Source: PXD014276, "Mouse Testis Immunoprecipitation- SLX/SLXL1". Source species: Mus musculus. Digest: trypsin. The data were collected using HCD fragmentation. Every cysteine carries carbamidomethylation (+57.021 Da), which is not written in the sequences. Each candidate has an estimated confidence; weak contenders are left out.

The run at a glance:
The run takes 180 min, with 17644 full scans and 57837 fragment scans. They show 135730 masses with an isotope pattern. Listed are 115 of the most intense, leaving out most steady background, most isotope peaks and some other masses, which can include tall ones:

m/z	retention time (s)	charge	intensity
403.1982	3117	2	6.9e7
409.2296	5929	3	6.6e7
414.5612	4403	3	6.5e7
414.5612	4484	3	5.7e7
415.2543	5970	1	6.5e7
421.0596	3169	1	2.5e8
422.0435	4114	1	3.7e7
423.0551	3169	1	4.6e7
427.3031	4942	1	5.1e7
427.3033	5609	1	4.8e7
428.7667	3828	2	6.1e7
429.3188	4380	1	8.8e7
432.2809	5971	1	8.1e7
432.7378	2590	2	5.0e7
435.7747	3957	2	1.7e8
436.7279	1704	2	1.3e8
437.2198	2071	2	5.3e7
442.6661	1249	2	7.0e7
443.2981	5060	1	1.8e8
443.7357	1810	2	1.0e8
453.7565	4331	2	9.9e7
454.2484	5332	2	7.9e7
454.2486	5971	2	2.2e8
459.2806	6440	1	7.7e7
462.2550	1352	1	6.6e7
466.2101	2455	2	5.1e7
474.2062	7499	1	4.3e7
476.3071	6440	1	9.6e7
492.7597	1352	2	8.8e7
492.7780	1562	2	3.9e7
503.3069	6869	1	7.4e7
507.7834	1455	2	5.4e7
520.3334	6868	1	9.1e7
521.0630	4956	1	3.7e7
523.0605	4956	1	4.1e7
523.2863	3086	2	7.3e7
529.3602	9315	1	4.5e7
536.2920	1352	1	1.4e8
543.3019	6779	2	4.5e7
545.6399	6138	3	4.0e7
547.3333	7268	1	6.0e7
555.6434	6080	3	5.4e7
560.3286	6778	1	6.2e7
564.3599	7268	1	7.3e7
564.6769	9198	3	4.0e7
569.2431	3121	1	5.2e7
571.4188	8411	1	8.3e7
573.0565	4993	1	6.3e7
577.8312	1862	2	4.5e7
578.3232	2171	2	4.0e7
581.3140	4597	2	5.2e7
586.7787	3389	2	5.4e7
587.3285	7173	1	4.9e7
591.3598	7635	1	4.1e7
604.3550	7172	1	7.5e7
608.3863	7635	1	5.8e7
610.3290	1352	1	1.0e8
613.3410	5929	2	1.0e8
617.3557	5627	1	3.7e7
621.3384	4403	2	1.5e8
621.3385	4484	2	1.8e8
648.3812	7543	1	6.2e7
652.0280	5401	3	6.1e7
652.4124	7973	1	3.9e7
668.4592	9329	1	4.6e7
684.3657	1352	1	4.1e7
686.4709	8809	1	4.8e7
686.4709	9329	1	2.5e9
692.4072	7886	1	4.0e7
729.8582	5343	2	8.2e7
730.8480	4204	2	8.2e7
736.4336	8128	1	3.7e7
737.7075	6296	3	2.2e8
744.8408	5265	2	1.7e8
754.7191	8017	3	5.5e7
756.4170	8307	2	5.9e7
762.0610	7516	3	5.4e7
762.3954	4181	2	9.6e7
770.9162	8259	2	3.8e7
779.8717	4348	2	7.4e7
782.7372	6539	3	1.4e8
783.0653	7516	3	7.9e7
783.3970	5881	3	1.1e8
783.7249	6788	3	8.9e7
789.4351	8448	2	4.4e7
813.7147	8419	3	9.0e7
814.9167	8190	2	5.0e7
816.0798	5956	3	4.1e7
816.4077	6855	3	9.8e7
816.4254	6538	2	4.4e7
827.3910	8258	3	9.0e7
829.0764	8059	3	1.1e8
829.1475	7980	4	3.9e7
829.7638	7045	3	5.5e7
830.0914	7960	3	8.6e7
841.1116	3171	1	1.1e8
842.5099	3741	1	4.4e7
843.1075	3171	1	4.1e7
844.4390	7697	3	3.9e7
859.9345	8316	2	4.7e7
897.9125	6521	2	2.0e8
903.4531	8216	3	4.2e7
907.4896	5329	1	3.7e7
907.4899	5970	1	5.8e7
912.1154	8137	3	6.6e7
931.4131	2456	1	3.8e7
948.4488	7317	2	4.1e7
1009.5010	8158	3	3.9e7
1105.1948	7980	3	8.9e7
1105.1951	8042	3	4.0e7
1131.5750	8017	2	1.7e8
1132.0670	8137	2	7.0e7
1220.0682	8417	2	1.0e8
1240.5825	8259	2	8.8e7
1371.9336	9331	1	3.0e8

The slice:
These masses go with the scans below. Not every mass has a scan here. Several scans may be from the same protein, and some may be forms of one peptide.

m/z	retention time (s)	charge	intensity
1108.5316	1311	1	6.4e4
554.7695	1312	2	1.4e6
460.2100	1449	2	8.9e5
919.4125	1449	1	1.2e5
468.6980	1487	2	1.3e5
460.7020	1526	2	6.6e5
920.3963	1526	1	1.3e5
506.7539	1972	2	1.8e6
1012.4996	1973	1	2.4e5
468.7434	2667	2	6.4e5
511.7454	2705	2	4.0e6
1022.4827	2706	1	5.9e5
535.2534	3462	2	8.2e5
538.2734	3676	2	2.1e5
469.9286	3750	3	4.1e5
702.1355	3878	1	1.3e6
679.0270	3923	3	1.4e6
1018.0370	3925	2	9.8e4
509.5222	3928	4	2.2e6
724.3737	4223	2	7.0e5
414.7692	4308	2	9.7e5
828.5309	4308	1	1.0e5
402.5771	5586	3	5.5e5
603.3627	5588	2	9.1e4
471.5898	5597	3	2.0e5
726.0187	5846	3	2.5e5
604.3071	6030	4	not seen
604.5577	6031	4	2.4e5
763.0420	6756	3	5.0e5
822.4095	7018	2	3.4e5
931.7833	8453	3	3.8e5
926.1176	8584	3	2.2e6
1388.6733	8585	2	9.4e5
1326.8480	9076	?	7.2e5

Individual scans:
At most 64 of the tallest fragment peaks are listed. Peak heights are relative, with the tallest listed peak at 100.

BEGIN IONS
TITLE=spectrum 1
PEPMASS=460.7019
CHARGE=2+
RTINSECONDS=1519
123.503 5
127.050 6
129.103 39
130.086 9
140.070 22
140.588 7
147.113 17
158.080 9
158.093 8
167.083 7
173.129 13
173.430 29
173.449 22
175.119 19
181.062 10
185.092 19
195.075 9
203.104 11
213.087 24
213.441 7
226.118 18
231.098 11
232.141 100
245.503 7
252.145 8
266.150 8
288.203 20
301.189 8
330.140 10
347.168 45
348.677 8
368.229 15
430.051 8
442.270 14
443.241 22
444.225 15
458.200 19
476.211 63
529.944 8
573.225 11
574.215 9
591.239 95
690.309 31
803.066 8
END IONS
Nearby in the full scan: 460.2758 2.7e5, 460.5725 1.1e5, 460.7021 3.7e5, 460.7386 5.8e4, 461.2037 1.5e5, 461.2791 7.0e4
Identified fragments: 175.119 -> y1 +R | 232.141 -> y2 +G | 347.168 -> y3 +N(deam) | 476.211 -> y4 +E | 591.239 -> y5 +D | 690.309 -> y6 +V | 231.098 -> b2 +ET | 158.093 -> y1-NH3 | 330.140 -> y3-NH3 | 458.200 -> y4-H2O | 573.225 -> y5-H2O | 574.215 -> y5-NH3 | 213.087 -> b2-H2O | 203.104 -> a2
Suggested sequence: ETVDEN(deam)GR
Chance of being right: 99%
Runners-up: none

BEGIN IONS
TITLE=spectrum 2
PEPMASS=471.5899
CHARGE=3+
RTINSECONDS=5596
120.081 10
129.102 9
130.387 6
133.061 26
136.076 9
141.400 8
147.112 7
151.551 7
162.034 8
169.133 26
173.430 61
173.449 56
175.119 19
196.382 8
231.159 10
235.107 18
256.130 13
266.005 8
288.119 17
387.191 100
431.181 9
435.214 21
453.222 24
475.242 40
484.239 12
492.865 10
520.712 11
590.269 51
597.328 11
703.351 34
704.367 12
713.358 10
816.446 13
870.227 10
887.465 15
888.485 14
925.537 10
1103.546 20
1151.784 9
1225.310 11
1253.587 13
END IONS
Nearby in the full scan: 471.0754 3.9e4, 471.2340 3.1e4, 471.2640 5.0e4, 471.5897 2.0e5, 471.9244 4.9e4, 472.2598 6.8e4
Identified fragments: 175.119 -> y1 +R | 475.242 -> y3 +YH | 590.269 -> y4 +D | 703.351 -> y5 +L | 816.446 -> y6 +L | 887.465 -> y7 +A | 1103.546 -> y9 +SE | 597.328 -> b6 | 288.119 -> internal SEA | 484.239 -> internal PVSEA | 136.076 -> immonium Y
Suggested sequence: LPVSEALLDYHR
Chance of being right: 99%
Runners-up: none

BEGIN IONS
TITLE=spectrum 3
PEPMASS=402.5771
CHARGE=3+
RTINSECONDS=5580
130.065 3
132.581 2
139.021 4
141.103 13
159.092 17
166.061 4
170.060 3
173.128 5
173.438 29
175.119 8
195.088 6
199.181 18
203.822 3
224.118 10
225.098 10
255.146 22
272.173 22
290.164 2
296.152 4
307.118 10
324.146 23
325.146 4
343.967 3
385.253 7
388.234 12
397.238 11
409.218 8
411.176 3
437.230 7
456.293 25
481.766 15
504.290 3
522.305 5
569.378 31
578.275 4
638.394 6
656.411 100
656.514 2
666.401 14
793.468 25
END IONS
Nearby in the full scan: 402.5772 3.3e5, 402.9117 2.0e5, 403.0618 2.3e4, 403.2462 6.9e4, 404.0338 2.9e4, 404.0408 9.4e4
Identified fragments: 175.119 -> y1 +R | 272.173 -> y2 +P | 385.253 -> y3 +L | 456.293 -> y4 +A | 569.378 -> y5 +L | 656.411 -> y6 +S | 793.468 -> y7 +H | 397.238 -> y7^2+ | 255.146 -> y2-NH3 | 638.394 -> y6-H2O | 388.234 -> y7-H2O^2+ | 481.766 -> y8-NH3^2+ | 199.181 -> a2 | 225.098 -> internal HS | 296.152 -> internal WH-CO | 324.146 -> internal WH | 409.218 -> internal HSLA | 411.176 -> internal WHS | 437.230 -> internal IWH | 159.092 -> immonium W
Suggested sequence: IIWHSLALPR
Chance of being right: 99%
Runners-up: none

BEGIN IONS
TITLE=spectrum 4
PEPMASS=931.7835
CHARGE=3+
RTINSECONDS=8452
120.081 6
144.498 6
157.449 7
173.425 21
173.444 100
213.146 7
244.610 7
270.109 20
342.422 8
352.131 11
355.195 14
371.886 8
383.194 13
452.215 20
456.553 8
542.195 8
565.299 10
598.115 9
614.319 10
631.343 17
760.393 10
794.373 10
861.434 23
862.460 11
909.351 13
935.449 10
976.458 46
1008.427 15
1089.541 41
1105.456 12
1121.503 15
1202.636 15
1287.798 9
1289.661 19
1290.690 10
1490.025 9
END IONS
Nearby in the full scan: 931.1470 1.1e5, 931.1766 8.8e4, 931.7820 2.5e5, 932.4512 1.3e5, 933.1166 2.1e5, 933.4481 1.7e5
Identified fragments: 631.343 -> y5 | 760.393 -> y6 +E | 861.434 -> y7 +T | 976.458 -> y8 +D | 1089.541 -> y9 +L | 1202.636 -> y10 +L | 1289.661 -> y11 +S | 909.351 -> b8 | 1008.427 -> b9 +V | 1121.503 -> b10 +I | 614.319 -> y5-NH3 | 270.109 -> internal PDG | 383.194 -> internal IPDG | 120.081 -> immonium F
Suggested sequence: ADNQEGFM(ox)VIPDGLSLLDTEEQNLK picked at isotope +1
Chance of being right: 90%
Runners-up: none

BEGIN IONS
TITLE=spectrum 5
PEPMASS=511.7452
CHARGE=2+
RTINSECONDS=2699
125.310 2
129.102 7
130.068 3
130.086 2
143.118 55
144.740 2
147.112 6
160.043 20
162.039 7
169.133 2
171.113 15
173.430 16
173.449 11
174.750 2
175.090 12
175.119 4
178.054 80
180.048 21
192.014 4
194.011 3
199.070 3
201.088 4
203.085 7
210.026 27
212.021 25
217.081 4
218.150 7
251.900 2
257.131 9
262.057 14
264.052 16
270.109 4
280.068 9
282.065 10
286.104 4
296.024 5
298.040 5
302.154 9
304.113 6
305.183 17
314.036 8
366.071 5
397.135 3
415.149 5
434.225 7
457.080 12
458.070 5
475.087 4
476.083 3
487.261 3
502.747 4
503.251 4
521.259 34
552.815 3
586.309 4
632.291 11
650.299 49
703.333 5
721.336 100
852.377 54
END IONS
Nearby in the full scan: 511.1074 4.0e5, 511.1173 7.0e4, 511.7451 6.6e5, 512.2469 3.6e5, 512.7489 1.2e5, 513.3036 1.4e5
Identified fragments: 147.112 -> y1 +K | 218.150 -> y2 +A | 305.183 -> y3 +S | 434.225 -> y4 +E | 521.259 -> y5 +S | 650.299 -> y6 +E | 721.336 -> y7 +A | 852.377 -> y8 +M | 171.113 -> b2 +GL | 302.154 -> b3 +M | 129.102 -> y1-H2O | 130.086 -> y1-NH3 | 503.251 -> y5-H2O | 632.291 -> y6-H2O | 703.333 -> y7-H2O | 143.118 -> a2 | 175.090 -> internal MA-CO | 199.070 -> internal ES-H2O | 201.088 -> internal AE | 203.085 -> internal MA | 217.081 -> internal ES | 286.104 -> internal SES-H2O | 304.113 -> internal SES
Suggested sequence: GLMAESESAK
Chance of being right: 99%
Runners-up: none

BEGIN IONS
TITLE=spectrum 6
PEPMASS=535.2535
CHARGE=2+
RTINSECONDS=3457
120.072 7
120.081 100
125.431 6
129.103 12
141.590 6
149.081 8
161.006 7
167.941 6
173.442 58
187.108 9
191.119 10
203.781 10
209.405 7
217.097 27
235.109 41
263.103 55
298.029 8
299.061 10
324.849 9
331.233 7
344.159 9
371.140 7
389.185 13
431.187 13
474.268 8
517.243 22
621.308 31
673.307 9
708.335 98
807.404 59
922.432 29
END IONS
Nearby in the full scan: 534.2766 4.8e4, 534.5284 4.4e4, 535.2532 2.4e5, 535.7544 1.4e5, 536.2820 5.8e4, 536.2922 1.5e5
Identified fragments: 621.308 -> y5 | 708.335 -> y6 +S | 807.404 -> y7 +V | 922.432 -> y8 +D | 263.103 -> b2 +FD | 129.103 -> y1-H2O | 389.185 -> y3-NH3 | 517.243 -> y4-NH3 | 344.159 -> b3-H2O | 235.109 -> a2 | 187.108 -> internal VS | 431.187 -> internal SSQQ | 120.081 -> immonium F
Suggested sequence: FDVSSQQMK
Chance of being right: 99%
Runners-up: none

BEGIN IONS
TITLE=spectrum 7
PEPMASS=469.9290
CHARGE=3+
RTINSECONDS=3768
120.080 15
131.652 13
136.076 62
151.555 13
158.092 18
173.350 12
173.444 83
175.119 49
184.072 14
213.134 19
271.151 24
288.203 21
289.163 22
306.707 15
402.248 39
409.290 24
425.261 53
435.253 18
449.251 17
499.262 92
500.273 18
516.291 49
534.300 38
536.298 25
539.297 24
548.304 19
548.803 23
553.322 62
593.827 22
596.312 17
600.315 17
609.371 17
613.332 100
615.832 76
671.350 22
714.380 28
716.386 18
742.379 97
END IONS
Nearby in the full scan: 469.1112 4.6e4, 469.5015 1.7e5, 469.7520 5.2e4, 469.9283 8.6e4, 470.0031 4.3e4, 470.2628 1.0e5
Identified fragments: 175.119 -> y1 +R | 288.203 -> y2 +L | 425.261 -> y3 +H | 213.134 -> y3^2+ | 553.322 -> y4 +Q | 613.332 -> b5 | 742.379 -> b6 +E | 158.092 -> y1-NH3 | 536.298 -> y4-NH3 | 120.080 -> b2-NH3^2+ | 596.312 -> b5-NH3 | 714.380 -> a6
Suggested sequence: RVLEDEIQHLR
Chance of being right: 99%
Runners-up: none

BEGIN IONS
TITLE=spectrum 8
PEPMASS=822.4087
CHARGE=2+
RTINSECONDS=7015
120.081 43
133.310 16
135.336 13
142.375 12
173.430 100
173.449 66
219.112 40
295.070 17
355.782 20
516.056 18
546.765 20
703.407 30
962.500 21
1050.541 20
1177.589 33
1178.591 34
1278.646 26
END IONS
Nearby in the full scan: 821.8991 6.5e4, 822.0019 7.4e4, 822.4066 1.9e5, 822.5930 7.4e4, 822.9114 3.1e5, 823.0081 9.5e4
Identified fragments: 703.407 -> y7 | 962.500 -> y10 +GMA | 1177.589 -> y13 +GAS | 1278.646 -> y14 +T | 219.112 -> b2 +FA | 120.081 -> immonium F | 1178.591 -> y13 13C
Suggested sequence: FAFTGASGMAGDLVATK
Chance of being right: 90%
Runners-up: none

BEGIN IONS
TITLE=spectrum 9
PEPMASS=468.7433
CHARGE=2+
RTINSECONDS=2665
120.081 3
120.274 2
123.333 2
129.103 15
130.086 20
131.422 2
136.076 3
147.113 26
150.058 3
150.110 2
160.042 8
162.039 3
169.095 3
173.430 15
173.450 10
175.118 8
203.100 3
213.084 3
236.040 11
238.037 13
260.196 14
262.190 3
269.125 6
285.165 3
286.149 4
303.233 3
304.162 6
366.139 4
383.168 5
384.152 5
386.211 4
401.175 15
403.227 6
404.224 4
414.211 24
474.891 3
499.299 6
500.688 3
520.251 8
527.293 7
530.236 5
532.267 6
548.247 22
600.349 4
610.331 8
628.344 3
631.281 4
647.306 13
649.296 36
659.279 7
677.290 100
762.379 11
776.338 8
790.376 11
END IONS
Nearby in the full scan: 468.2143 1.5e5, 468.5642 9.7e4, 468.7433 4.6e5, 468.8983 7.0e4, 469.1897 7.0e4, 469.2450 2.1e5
Identified fragments: 147.113 -> y1 +K | 260.196 -> y2 +I | 404.224 -> y6^2+ | 286.149 -> b2 +ER | 401.175 -> b3 +D | 548.247 -> b4 +F | 677.290 -> b5 +E | 790.376 -> b6 +I | 129.103 -> y1-H2O | 130.086 -> y1-NH3 | 269.125 -> b2-NH3 | 383.168 -> b3-H2O | 384.152 -> b3-NH3 | 530.236 -> b4-H2O | 659.279 -> b5-H2O | 520.251 -> a4 | 649.296 -> a5 | 762.379 -> a6 | 120.081 -> immonium F
Suggested sequence: ERDFEIK
Chance of being right: 95%
Runners-up: none

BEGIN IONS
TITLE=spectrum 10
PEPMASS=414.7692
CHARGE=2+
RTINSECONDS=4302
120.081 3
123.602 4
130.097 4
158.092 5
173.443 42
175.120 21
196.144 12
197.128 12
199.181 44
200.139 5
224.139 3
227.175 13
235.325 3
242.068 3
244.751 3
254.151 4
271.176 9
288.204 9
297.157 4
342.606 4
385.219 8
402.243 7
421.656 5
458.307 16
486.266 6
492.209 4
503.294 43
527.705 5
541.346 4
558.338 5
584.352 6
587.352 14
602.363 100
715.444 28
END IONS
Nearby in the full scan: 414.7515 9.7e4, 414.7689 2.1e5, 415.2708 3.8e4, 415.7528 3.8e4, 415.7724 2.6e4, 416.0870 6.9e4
Identified fragments: 175.120 -> y1 +R | 288.204 -> y2 +L | 402.243 -> y3 +N | 503.294 -> y4 +T | 602.363 -> y5 +V | 715.444 -> y6 +L | 227.175 -> b2 +LL | 158.092 -> y1-NH3 | 271.176 -> y2-NH3 | 385.219 -> y3-NH3 | 486.266 -> y4-NH3 | 584.352 -> y5-H2O | 199.181 -> a2
Suggested sequence: LLVTNLR
Chance of being right: 99%
Runners-up: none

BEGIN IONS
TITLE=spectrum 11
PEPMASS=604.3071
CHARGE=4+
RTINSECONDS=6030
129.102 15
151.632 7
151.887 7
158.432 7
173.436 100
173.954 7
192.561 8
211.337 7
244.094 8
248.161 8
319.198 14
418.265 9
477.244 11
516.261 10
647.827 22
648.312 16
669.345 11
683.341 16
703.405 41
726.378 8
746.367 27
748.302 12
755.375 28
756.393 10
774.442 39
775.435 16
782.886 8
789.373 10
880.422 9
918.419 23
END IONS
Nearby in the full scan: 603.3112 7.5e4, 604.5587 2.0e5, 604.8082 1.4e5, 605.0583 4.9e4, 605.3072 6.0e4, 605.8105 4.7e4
Identified fragments: 248.161 -> y2 +TK | 319.198 -> y3 +A | 418.265 -> y4 +V | 703.405 -> y7 +GDL | 774.442 -> y8 +A | 647.827 -> b11^2+ | 683.341 -> b12^2+ +A | 755.375 -> b14^2+ +SG | 129.102 -> y1-H2O | 516.261 -> y11-H2O^2+ | 746.367 -> b14-H2O^2+ | 244.094 -> internal AGD
Suggested sequence: KIEEDRFAFTGASGMAGDLVATK
Chance of being right: 90%
Runners-up: none

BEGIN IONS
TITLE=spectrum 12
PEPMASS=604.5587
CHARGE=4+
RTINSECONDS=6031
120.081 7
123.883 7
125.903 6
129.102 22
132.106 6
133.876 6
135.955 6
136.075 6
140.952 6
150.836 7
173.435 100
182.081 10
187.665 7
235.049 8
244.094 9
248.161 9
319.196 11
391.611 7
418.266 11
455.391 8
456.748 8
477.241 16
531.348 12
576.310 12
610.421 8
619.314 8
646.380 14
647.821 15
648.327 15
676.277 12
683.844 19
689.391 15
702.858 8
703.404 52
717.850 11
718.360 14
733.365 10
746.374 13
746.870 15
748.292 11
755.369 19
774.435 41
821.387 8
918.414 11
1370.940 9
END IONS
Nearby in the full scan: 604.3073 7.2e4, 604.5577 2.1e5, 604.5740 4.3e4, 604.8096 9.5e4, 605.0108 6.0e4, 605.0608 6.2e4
Identified fragments: 248.161 -> y2 +TK | 319.196 -> y3 +A | 418.266 -> y4 +V | 531.348 -> y5 +L | 646.380 -> y6 +D | 703.404 -> y7 +G | 774.435 -> y8 +A | 619.314 -> b10^2+ | 647.821 -> b11^2+ +G | 755.369 -> b14^2+ +ASG | 129.102 -> y1-H2O | 717.850 -> b13-H2O^2+ | 746.374 -> b14-H2O^2+ | 244.094 -> internal AGD | 120.081 -> immonium F | 648.327 -> b11^2+ 13C | 746.870 -> b14-H2O^2+ 13C
Suggested sequence: KIEEDRFAFTGASGMAGDLVATK picked at isotope +1
Chance of being right: 90%
Runners-up: none

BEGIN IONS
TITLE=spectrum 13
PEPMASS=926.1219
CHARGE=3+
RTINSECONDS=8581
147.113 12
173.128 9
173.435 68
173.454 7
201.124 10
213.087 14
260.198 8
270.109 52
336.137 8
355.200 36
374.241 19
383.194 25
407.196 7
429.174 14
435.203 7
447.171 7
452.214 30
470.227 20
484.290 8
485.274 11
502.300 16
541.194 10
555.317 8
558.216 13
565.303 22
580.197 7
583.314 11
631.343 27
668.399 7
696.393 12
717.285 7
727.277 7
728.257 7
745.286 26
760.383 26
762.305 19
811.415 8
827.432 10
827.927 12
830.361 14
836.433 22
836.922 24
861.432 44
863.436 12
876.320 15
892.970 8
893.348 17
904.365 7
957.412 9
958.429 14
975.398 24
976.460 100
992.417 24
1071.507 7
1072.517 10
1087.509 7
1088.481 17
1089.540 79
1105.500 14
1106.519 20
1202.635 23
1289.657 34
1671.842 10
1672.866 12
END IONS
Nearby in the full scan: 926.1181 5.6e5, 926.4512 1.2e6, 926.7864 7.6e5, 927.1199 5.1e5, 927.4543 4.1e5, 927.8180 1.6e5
Identified fragments: 147.113 -> y1 +K | 260.198 -> y2 +L | 374.241 -> y3 +N | 502.300 -> y4 +Q | 631.343 -> y5 +E | 760.383 -> y6 +E | 861.432 -> y7 +T | 976.460 -> y8 +D | 1089.540 -> y9 +L | 1202.635 -> y10 +L | 1289.657 -> y11 +S | 1671.842 -> y15 | 836.433 -> y15^2+ | 892.970 -> y16^2+ +I | 429.174 -> b4 | 558.216 -> b5 +E | 762.305 -> b7 +GF | 893.348 -> b8 +M | 992.417 -> b9 +V | 1105.500 -> b10 +I | 484.290 -> y4-H2O | 485.274 -> y4-NH3 | 1072.517 -> y9-NH3 | 541.194 -> b5-NH3 | 745.286 -> b7-NH3 | 876.320 -> b8-NH3 | 975.398 -> b9-NH3 | 1088.481 -> b10-NH3 | 173.128 -> internal LS-CO | 201.124 -> internal LS | 213.087 -> internal PD | 270.109 -> internal PDG | 336.137 -> internal GFM | 383.194 -> internal IPDG | 470.227 -> internal PDGLS | 583.314 -> internal PDGLSL
Suggested sequence: ADNQEGFMVIPDGLSLLDTEEQNLK
Chance of being right: 99%
Runners-up: none

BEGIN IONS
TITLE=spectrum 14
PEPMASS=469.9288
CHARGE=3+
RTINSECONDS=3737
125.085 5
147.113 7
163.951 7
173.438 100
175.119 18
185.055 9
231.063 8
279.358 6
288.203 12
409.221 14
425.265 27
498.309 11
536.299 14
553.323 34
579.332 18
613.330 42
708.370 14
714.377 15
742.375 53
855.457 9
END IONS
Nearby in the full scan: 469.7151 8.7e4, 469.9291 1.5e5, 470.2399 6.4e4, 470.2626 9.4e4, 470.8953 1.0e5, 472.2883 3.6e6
Same precursor as scan 7. Shared peaks include that scan's b5, b6, y1, y2, y3 and y4.
Identified fragments: 175.119 -> y1 +R | 288.203 -> y2 +L | 425.265 -> y3 +H | 553.323 -> y4 +Q | 498.309 -> b4 | 613.330 -> b5 +D | 742.375 -> b6 +E | 855.457 -> b7 +I | 536.299 -> y4-NH3 | 714.377 -> a6
Suggested sequence: RVLEDEIQHLR
Chance of being right: 99%
Runners-up: none

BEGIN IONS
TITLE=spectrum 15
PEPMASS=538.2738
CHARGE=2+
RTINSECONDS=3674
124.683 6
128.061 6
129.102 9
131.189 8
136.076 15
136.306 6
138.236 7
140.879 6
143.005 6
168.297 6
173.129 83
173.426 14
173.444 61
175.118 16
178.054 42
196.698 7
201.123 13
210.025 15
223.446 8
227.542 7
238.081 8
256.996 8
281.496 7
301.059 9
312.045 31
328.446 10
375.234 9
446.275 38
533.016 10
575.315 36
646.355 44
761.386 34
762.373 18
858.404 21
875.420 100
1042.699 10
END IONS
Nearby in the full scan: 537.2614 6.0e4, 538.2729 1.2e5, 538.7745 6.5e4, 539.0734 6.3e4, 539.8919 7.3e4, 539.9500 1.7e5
Identified fragments: 175.118 -> y1 +R | 375.234 -> y3 +SL | 446.275 -> y4 +A | 575.315 -> y5 +E | 646.355 -> y6 +A | 761.386 -> y7 +D | 875.420 -> y8 +N | 201.123 -> b2 +SL | 858.404 -> y8-NH3 | 173.129 -> a2
Suggested sequence: SLNDAEASLR
Chance of being right: 99%
Runners-up: none

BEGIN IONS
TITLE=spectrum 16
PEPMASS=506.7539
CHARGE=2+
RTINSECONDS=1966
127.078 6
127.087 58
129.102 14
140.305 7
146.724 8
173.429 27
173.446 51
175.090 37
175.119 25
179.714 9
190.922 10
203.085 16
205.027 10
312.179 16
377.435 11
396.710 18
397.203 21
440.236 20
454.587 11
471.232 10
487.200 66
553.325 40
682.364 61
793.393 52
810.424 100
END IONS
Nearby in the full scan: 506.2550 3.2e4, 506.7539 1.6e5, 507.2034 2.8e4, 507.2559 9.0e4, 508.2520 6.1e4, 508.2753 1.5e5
Identified fragments: 175.119 -> y1 +R | 312.179 -> y2 +H | 440.236 -> y3 +Q | 553.325 -> y4 +L | 682.364 -> y5 +E | 810.424 -> y6 +Q | 471.232 -> y7^2+ +M | 203.085 -> b2 +AM | 793.393 -> y6-NH3 | 396.710 -> y6-H2O^2+ | 397.203 -> y6-NH3^2+ | 175.090 -> a2
Suggested sequence: AMQELQHR
Chance of being right: 99%
Runners-up: none

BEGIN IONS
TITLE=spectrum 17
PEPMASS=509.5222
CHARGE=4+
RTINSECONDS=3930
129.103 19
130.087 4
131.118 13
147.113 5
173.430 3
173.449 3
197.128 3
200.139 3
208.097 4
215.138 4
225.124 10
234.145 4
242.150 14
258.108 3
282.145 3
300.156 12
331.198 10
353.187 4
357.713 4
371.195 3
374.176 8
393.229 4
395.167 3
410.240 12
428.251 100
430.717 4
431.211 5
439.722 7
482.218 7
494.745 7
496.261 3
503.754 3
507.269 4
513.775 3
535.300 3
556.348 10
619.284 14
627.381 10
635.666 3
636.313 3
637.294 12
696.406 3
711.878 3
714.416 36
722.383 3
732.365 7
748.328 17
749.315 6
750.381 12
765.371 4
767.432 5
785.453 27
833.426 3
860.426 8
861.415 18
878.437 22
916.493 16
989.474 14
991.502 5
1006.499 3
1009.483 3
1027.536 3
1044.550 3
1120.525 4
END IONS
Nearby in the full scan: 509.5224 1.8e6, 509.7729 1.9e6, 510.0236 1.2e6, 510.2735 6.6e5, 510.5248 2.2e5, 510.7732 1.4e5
Identified fragments: 147.113 -> y1 +K | 234.145 -> y2 +S | 331.198 -> y3 +P | 428.251 -> y4 +P | 556.348 -> y5 +K | 627.381 -> y6 +A | 714.416 -> y7 +S | 357.713 -> y7^2+ | 785.453 -> y8 +A | 393.229 -> y8^2+ | 916.493 -> y9 +M | 1044.550 -> y10 +Q | 711.878 -> y13^2+ +HQL | 242.150 -> b2 +IQ | 371.195 -> b3 +E | 750.381 -> b6 +LEH | 878.437 -> b7 +Q | 439.722 -> b7^2+ | 496.261 -> b8^2+ +L | 129.103 -> y1-H2O | 130.087 -> y1-NH3 | 410.240 -> y4-H2O | 696.406 -> y7-H2O | 513.775 -> y10-H2O^2+ | 225.124 -> b2-NH3 | 732.365 -> b6-H2O | 860.426 -> b7-H2O | 861.415 -> b7-NH3 | 430.717 -> b7-H2O^2+ | 431.211 -> b7-NH3^2+ | 722.383 -> a6 | 200.139 -> internal AK | 258.108 -> internal QE | 282.145 -> internal PPS | 395.167 -> internal EHQ | 507.269 -> internal HQLQ
Suggested sequence: IQELEHQLQMASAKPPSK
Chance of being right: 99%
Runners-up: none

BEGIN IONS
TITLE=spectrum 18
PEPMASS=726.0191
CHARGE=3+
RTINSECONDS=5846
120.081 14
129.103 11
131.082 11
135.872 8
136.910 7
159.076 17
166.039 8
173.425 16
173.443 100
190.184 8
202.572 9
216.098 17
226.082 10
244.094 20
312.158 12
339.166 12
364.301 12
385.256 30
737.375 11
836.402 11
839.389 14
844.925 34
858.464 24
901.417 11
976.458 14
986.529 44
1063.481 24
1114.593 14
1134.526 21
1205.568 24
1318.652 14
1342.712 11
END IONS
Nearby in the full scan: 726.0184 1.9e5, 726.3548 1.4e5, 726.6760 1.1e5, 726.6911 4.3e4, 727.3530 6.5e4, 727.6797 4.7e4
Identified fragments: 385.256 -> y3 +PLR | 858.464 -> y7 | 986.529 -> y9 +GA | 1114.593 -> y10 +Q | 1342.712 -> y12 +DL | 737.375 -> y13^2+ +M | 844.925 -> y15^2+ +SQ | 244.094 -> b2 +QD | 836.402 -> y15-NH3^2+ | 226.082 -> b2-H2O | 339.166 -> b3-H2O | 216.098 -> a2
Suggested sequence: QDIMSQMDLQGASEKEPLR
Chance of being right: 90%
Runners-up: none
Probably mixed in: SADESGQALLAASHYASDEVR [z=3] - 159.076 -> b2 | 839.389 -> y7 | 976.458 -> y8 | 1063.481 -> y9 | 1134.526 -> y10 | 1205.568 -> y11 | 1318.652 -> y12

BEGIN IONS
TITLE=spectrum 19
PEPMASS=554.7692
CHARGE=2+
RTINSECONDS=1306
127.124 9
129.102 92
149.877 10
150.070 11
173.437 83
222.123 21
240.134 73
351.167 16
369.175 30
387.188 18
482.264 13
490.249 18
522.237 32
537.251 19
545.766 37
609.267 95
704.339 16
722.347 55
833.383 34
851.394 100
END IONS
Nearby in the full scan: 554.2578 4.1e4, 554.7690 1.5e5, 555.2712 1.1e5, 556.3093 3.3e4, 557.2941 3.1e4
Identified fragments: 522.237 -> y4 | 609.267 -> y5 +S | 722.347 -> y6 +L | 851.394 -> y7 +E | 490.249 -> y8^2+ +K | 387.188 -> b3 +EKE | 129.102 -> y1-H2O | 704.339 -> y6-H2O | 833.383 -> y7-H2O | 240.134 -> b2-H2O | 369.175 -> b3-H2O | 482.264 -> b4-H2O | 545.766 -> prec-H2O^2+
Suggested sequence: EKELSCQSK
Chance of being right: 99%
Runners-up: none

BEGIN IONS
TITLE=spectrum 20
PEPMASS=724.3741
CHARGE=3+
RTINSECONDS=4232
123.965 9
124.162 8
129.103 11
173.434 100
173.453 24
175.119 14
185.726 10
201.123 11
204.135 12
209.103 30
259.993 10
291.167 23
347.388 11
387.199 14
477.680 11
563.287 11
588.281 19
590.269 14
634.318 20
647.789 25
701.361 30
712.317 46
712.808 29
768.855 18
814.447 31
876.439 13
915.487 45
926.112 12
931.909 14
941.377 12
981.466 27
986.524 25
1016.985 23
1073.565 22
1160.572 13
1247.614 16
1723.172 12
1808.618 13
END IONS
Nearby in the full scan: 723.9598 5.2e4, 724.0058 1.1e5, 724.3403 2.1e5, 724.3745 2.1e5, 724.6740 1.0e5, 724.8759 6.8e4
Identified fragments: nothing assigned
Suggested sequence: no peptide assigned
A peptide near this m/z would explain some peaks: LSSSSATLLNSPDR [z=2] - 175.119 -> y1 | 201.123 -> b2 | 387.199 -> y3 | 701.361 -> y6 | 814.447 -> y7 | 915.487 -> y8 | 986.524 -> y9 | 1073.565 -> y10

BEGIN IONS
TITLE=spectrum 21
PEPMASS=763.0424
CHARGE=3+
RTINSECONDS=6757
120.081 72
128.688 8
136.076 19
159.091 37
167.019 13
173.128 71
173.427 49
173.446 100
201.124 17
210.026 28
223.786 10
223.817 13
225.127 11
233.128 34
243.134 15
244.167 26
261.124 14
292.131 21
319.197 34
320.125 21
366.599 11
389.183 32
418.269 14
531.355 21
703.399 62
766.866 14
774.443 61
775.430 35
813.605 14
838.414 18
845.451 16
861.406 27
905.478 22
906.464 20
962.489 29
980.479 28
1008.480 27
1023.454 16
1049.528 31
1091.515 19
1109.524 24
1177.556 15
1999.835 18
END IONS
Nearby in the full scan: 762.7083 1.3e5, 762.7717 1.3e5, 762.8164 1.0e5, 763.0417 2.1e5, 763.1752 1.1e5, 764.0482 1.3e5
Identified fragments: 319.197 -> y3 +ATK | 418.269 -> y4 +V | 531.355 -> y5 +L | 703.399 -> y7 +GD | 774.443 -> y8 +A | 905.478 -> y9 +M | 962.489 -> y10 +G | 1049.528 -> y11 +S | 243.134 -> b2 +IE | 861.406 -> b7 | 1008.480 -> b8 +F | 1109.524 -> b9 +T | 201.124 -> y4-NH3^2+ | 225.127 -> b2-H2O | 1091.515 -> b9-H2O | 980.479 -> a8 | 120.081 -> immonium F
Suggested sequence: IEEDRFAFTGASGMAGDLVATK picked at isotope +1
Chance of being right: 99%
Runners-up: none

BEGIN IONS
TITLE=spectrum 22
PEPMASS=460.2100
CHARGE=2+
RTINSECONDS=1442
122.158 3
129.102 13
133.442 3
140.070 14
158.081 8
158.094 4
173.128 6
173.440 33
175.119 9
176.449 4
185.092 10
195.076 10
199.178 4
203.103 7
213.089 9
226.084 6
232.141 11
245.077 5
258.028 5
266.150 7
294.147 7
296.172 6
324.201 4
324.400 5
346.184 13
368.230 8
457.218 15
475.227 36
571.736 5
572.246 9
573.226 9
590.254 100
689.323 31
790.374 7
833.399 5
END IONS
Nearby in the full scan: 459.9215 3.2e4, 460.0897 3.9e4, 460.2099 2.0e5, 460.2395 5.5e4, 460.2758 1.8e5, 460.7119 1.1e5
Compared with scan 1, this peptide measures about 0.98 Da lighter. Shared peaks include scan 1's y1 and y2. Moved by the same mass: that scan's y3 to 346.184, y4 to 475.227, y5 to 590.254, y6 to 689.323.
Identified fragments: 175.119 -> y1 +R | 232.141 -> y2 +G | 346.184 -> y3 +N | 475.227 -> y4 +E | 590.254 -> y5 +D | 689.323 -> y6 +V | 790.374 -> y7 +T | 158.094 -> y1-NH3 | 457.218 -> y4-H2O | 572.246 -> y5-H2O | 573.226 -> y5-NH3 | 213.089 -> b2-H2O | 203.103 -> a2 | 245.077 -> internal DE
Suggested sequence: ETVDENGR
Chance of being right: 99%
Runners-up: none

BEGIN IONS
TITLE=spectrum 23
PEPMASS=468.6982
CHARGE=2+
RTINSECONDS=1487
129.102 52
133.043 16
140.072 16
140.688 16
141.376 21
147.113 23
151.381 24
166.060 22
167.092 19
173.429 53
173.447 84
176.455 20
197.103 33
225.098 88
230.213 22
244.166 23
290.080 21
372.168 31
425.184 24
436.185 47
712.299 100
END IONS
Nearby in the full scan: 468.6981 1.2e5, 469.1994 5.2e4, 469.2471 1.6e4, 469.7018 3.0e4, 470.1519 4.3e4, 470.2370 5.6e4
Identified fragments: 147.113 -> y1 +K | 436.185 -> y3 +CE | 712.299 -> y5 +FE | 425.184 -> y6^2+ +H | 225.098 -> b2 +SH | 372.168 -> b3 +F | 129.102 -> y1-H2O | 197.103 -> a2 | 290.080 -> internal EC | 133.043 -> immonium C(cam)
Suggested sequence: SHFECEK
Chance of being right: 99%
Runners-up: none

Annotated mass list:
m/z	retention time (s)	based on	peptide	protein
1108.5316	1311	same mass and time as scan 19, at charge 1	EKELSCQSK	Ccdc13
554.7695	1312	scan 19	EKELSCQSK	Ccdc13
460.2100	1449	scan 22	ETVDENGR	Ccdc13
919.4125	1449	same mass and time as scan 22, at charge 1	ETVDENGR	Ccdc13
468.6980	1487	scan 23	SHFECEK	Tjp2
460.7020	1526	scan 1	ETVDEN(deam)GR	Ccdc13
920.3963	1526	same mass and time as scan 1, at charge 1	ETVDEN(deam)GR	Ccdc13
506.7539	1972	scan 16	AMQELQHR	Ccdc13
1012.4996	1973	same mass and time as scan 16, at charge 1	AMQELQHR	Ccdc13
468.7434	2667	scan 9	ERDFEIK	Ccdc13
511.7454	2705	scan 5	GLMAESESAK	Ccdc13
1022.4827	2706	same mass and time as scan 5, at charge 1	GLMAESESAK	Ccdc13
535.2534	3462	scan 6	FDVSSQQMK	Bbs5
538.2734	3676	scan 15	SLNDAEASLR	Odad4
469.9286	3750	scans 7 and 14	RVLEDEIQHLR	Ccdc13
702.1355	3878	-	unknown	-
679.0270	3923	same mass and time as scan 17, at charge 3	IQELEHQLQMASAKPPSK	Ccdc13
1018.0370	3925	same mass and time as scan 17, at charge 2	IQELEHQLQMASAKPPSK	Ccdc13
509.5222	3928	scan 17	IQELEHQLQMASAKPPSK	Ccdc13
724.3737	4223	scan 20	unknown	-
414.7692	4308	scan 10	LLVTNLR	Bbs5
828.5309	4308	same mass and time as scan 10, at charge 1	LLVTNLR	Bbs5
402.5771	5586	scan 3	IIWHSLALPR	Bbs5
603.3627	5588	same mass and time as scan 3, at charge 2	IIWHSLALPR	Bbs5
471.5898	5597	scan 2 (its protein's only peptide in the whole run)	LPVSEALLDYHR	Ccdc83 (rests on one peptide)
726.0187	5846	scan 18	QDIMSQMDLQGASEKEPLR	Odad4
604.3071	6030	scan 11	KIEEDRFAFTGASGMAGDLVATK	Ccdc13
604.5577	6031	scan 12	KIEEDRFAFTGASGMAGDLVATK picked at isotope +1	Ccdc13
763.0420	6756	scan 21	IEEDRFAFTGASGMAGDLVATK picked at isotope +1	Ccdc13
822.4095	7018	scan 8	FAFTGASGMAGDLVATK	Ccdc13
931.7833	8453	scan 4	ADNQEGFM(ox)VIPDGLSLLDTEEQNLK picked at isotope +1	Ccdc13
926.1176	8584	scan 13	ADNQEGFMVIPDGLSLLDTEEQNLK	Ccdc13
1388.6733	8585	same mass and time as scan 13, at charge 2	ADNQEGFMVIPDGLSLLDTEEQNLK	Ccdc13
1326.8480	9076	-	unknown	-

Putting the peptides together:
- Scans 1, 4, 5, 7, 8, 9, 11, 12, 13, 14, 16, 17, 19, 21 and 22: 11 peptides of Coiled-coil domain-containing protein 13 (Ccdc13, D3YV10). These scans cover residues 17-24, 35-68, 74-84, 89-96, 103-109, 114-136, 146-155 and 165-182 of its 709 residues.
- Scans 3, 6 and 10: 3 peptides of BBSome complex member BBS5 (Bbs5, Q9CZQ9). These scans cover residues 15-23 and 50-66 of its 341 residues.
- Scans 15 and 18: 2 peptides of Outer dynein arm-docking complex subunit 4 (Odad4, Q9D4B2). These scans cover residues 64-73 and 508-526 of its 624 residues.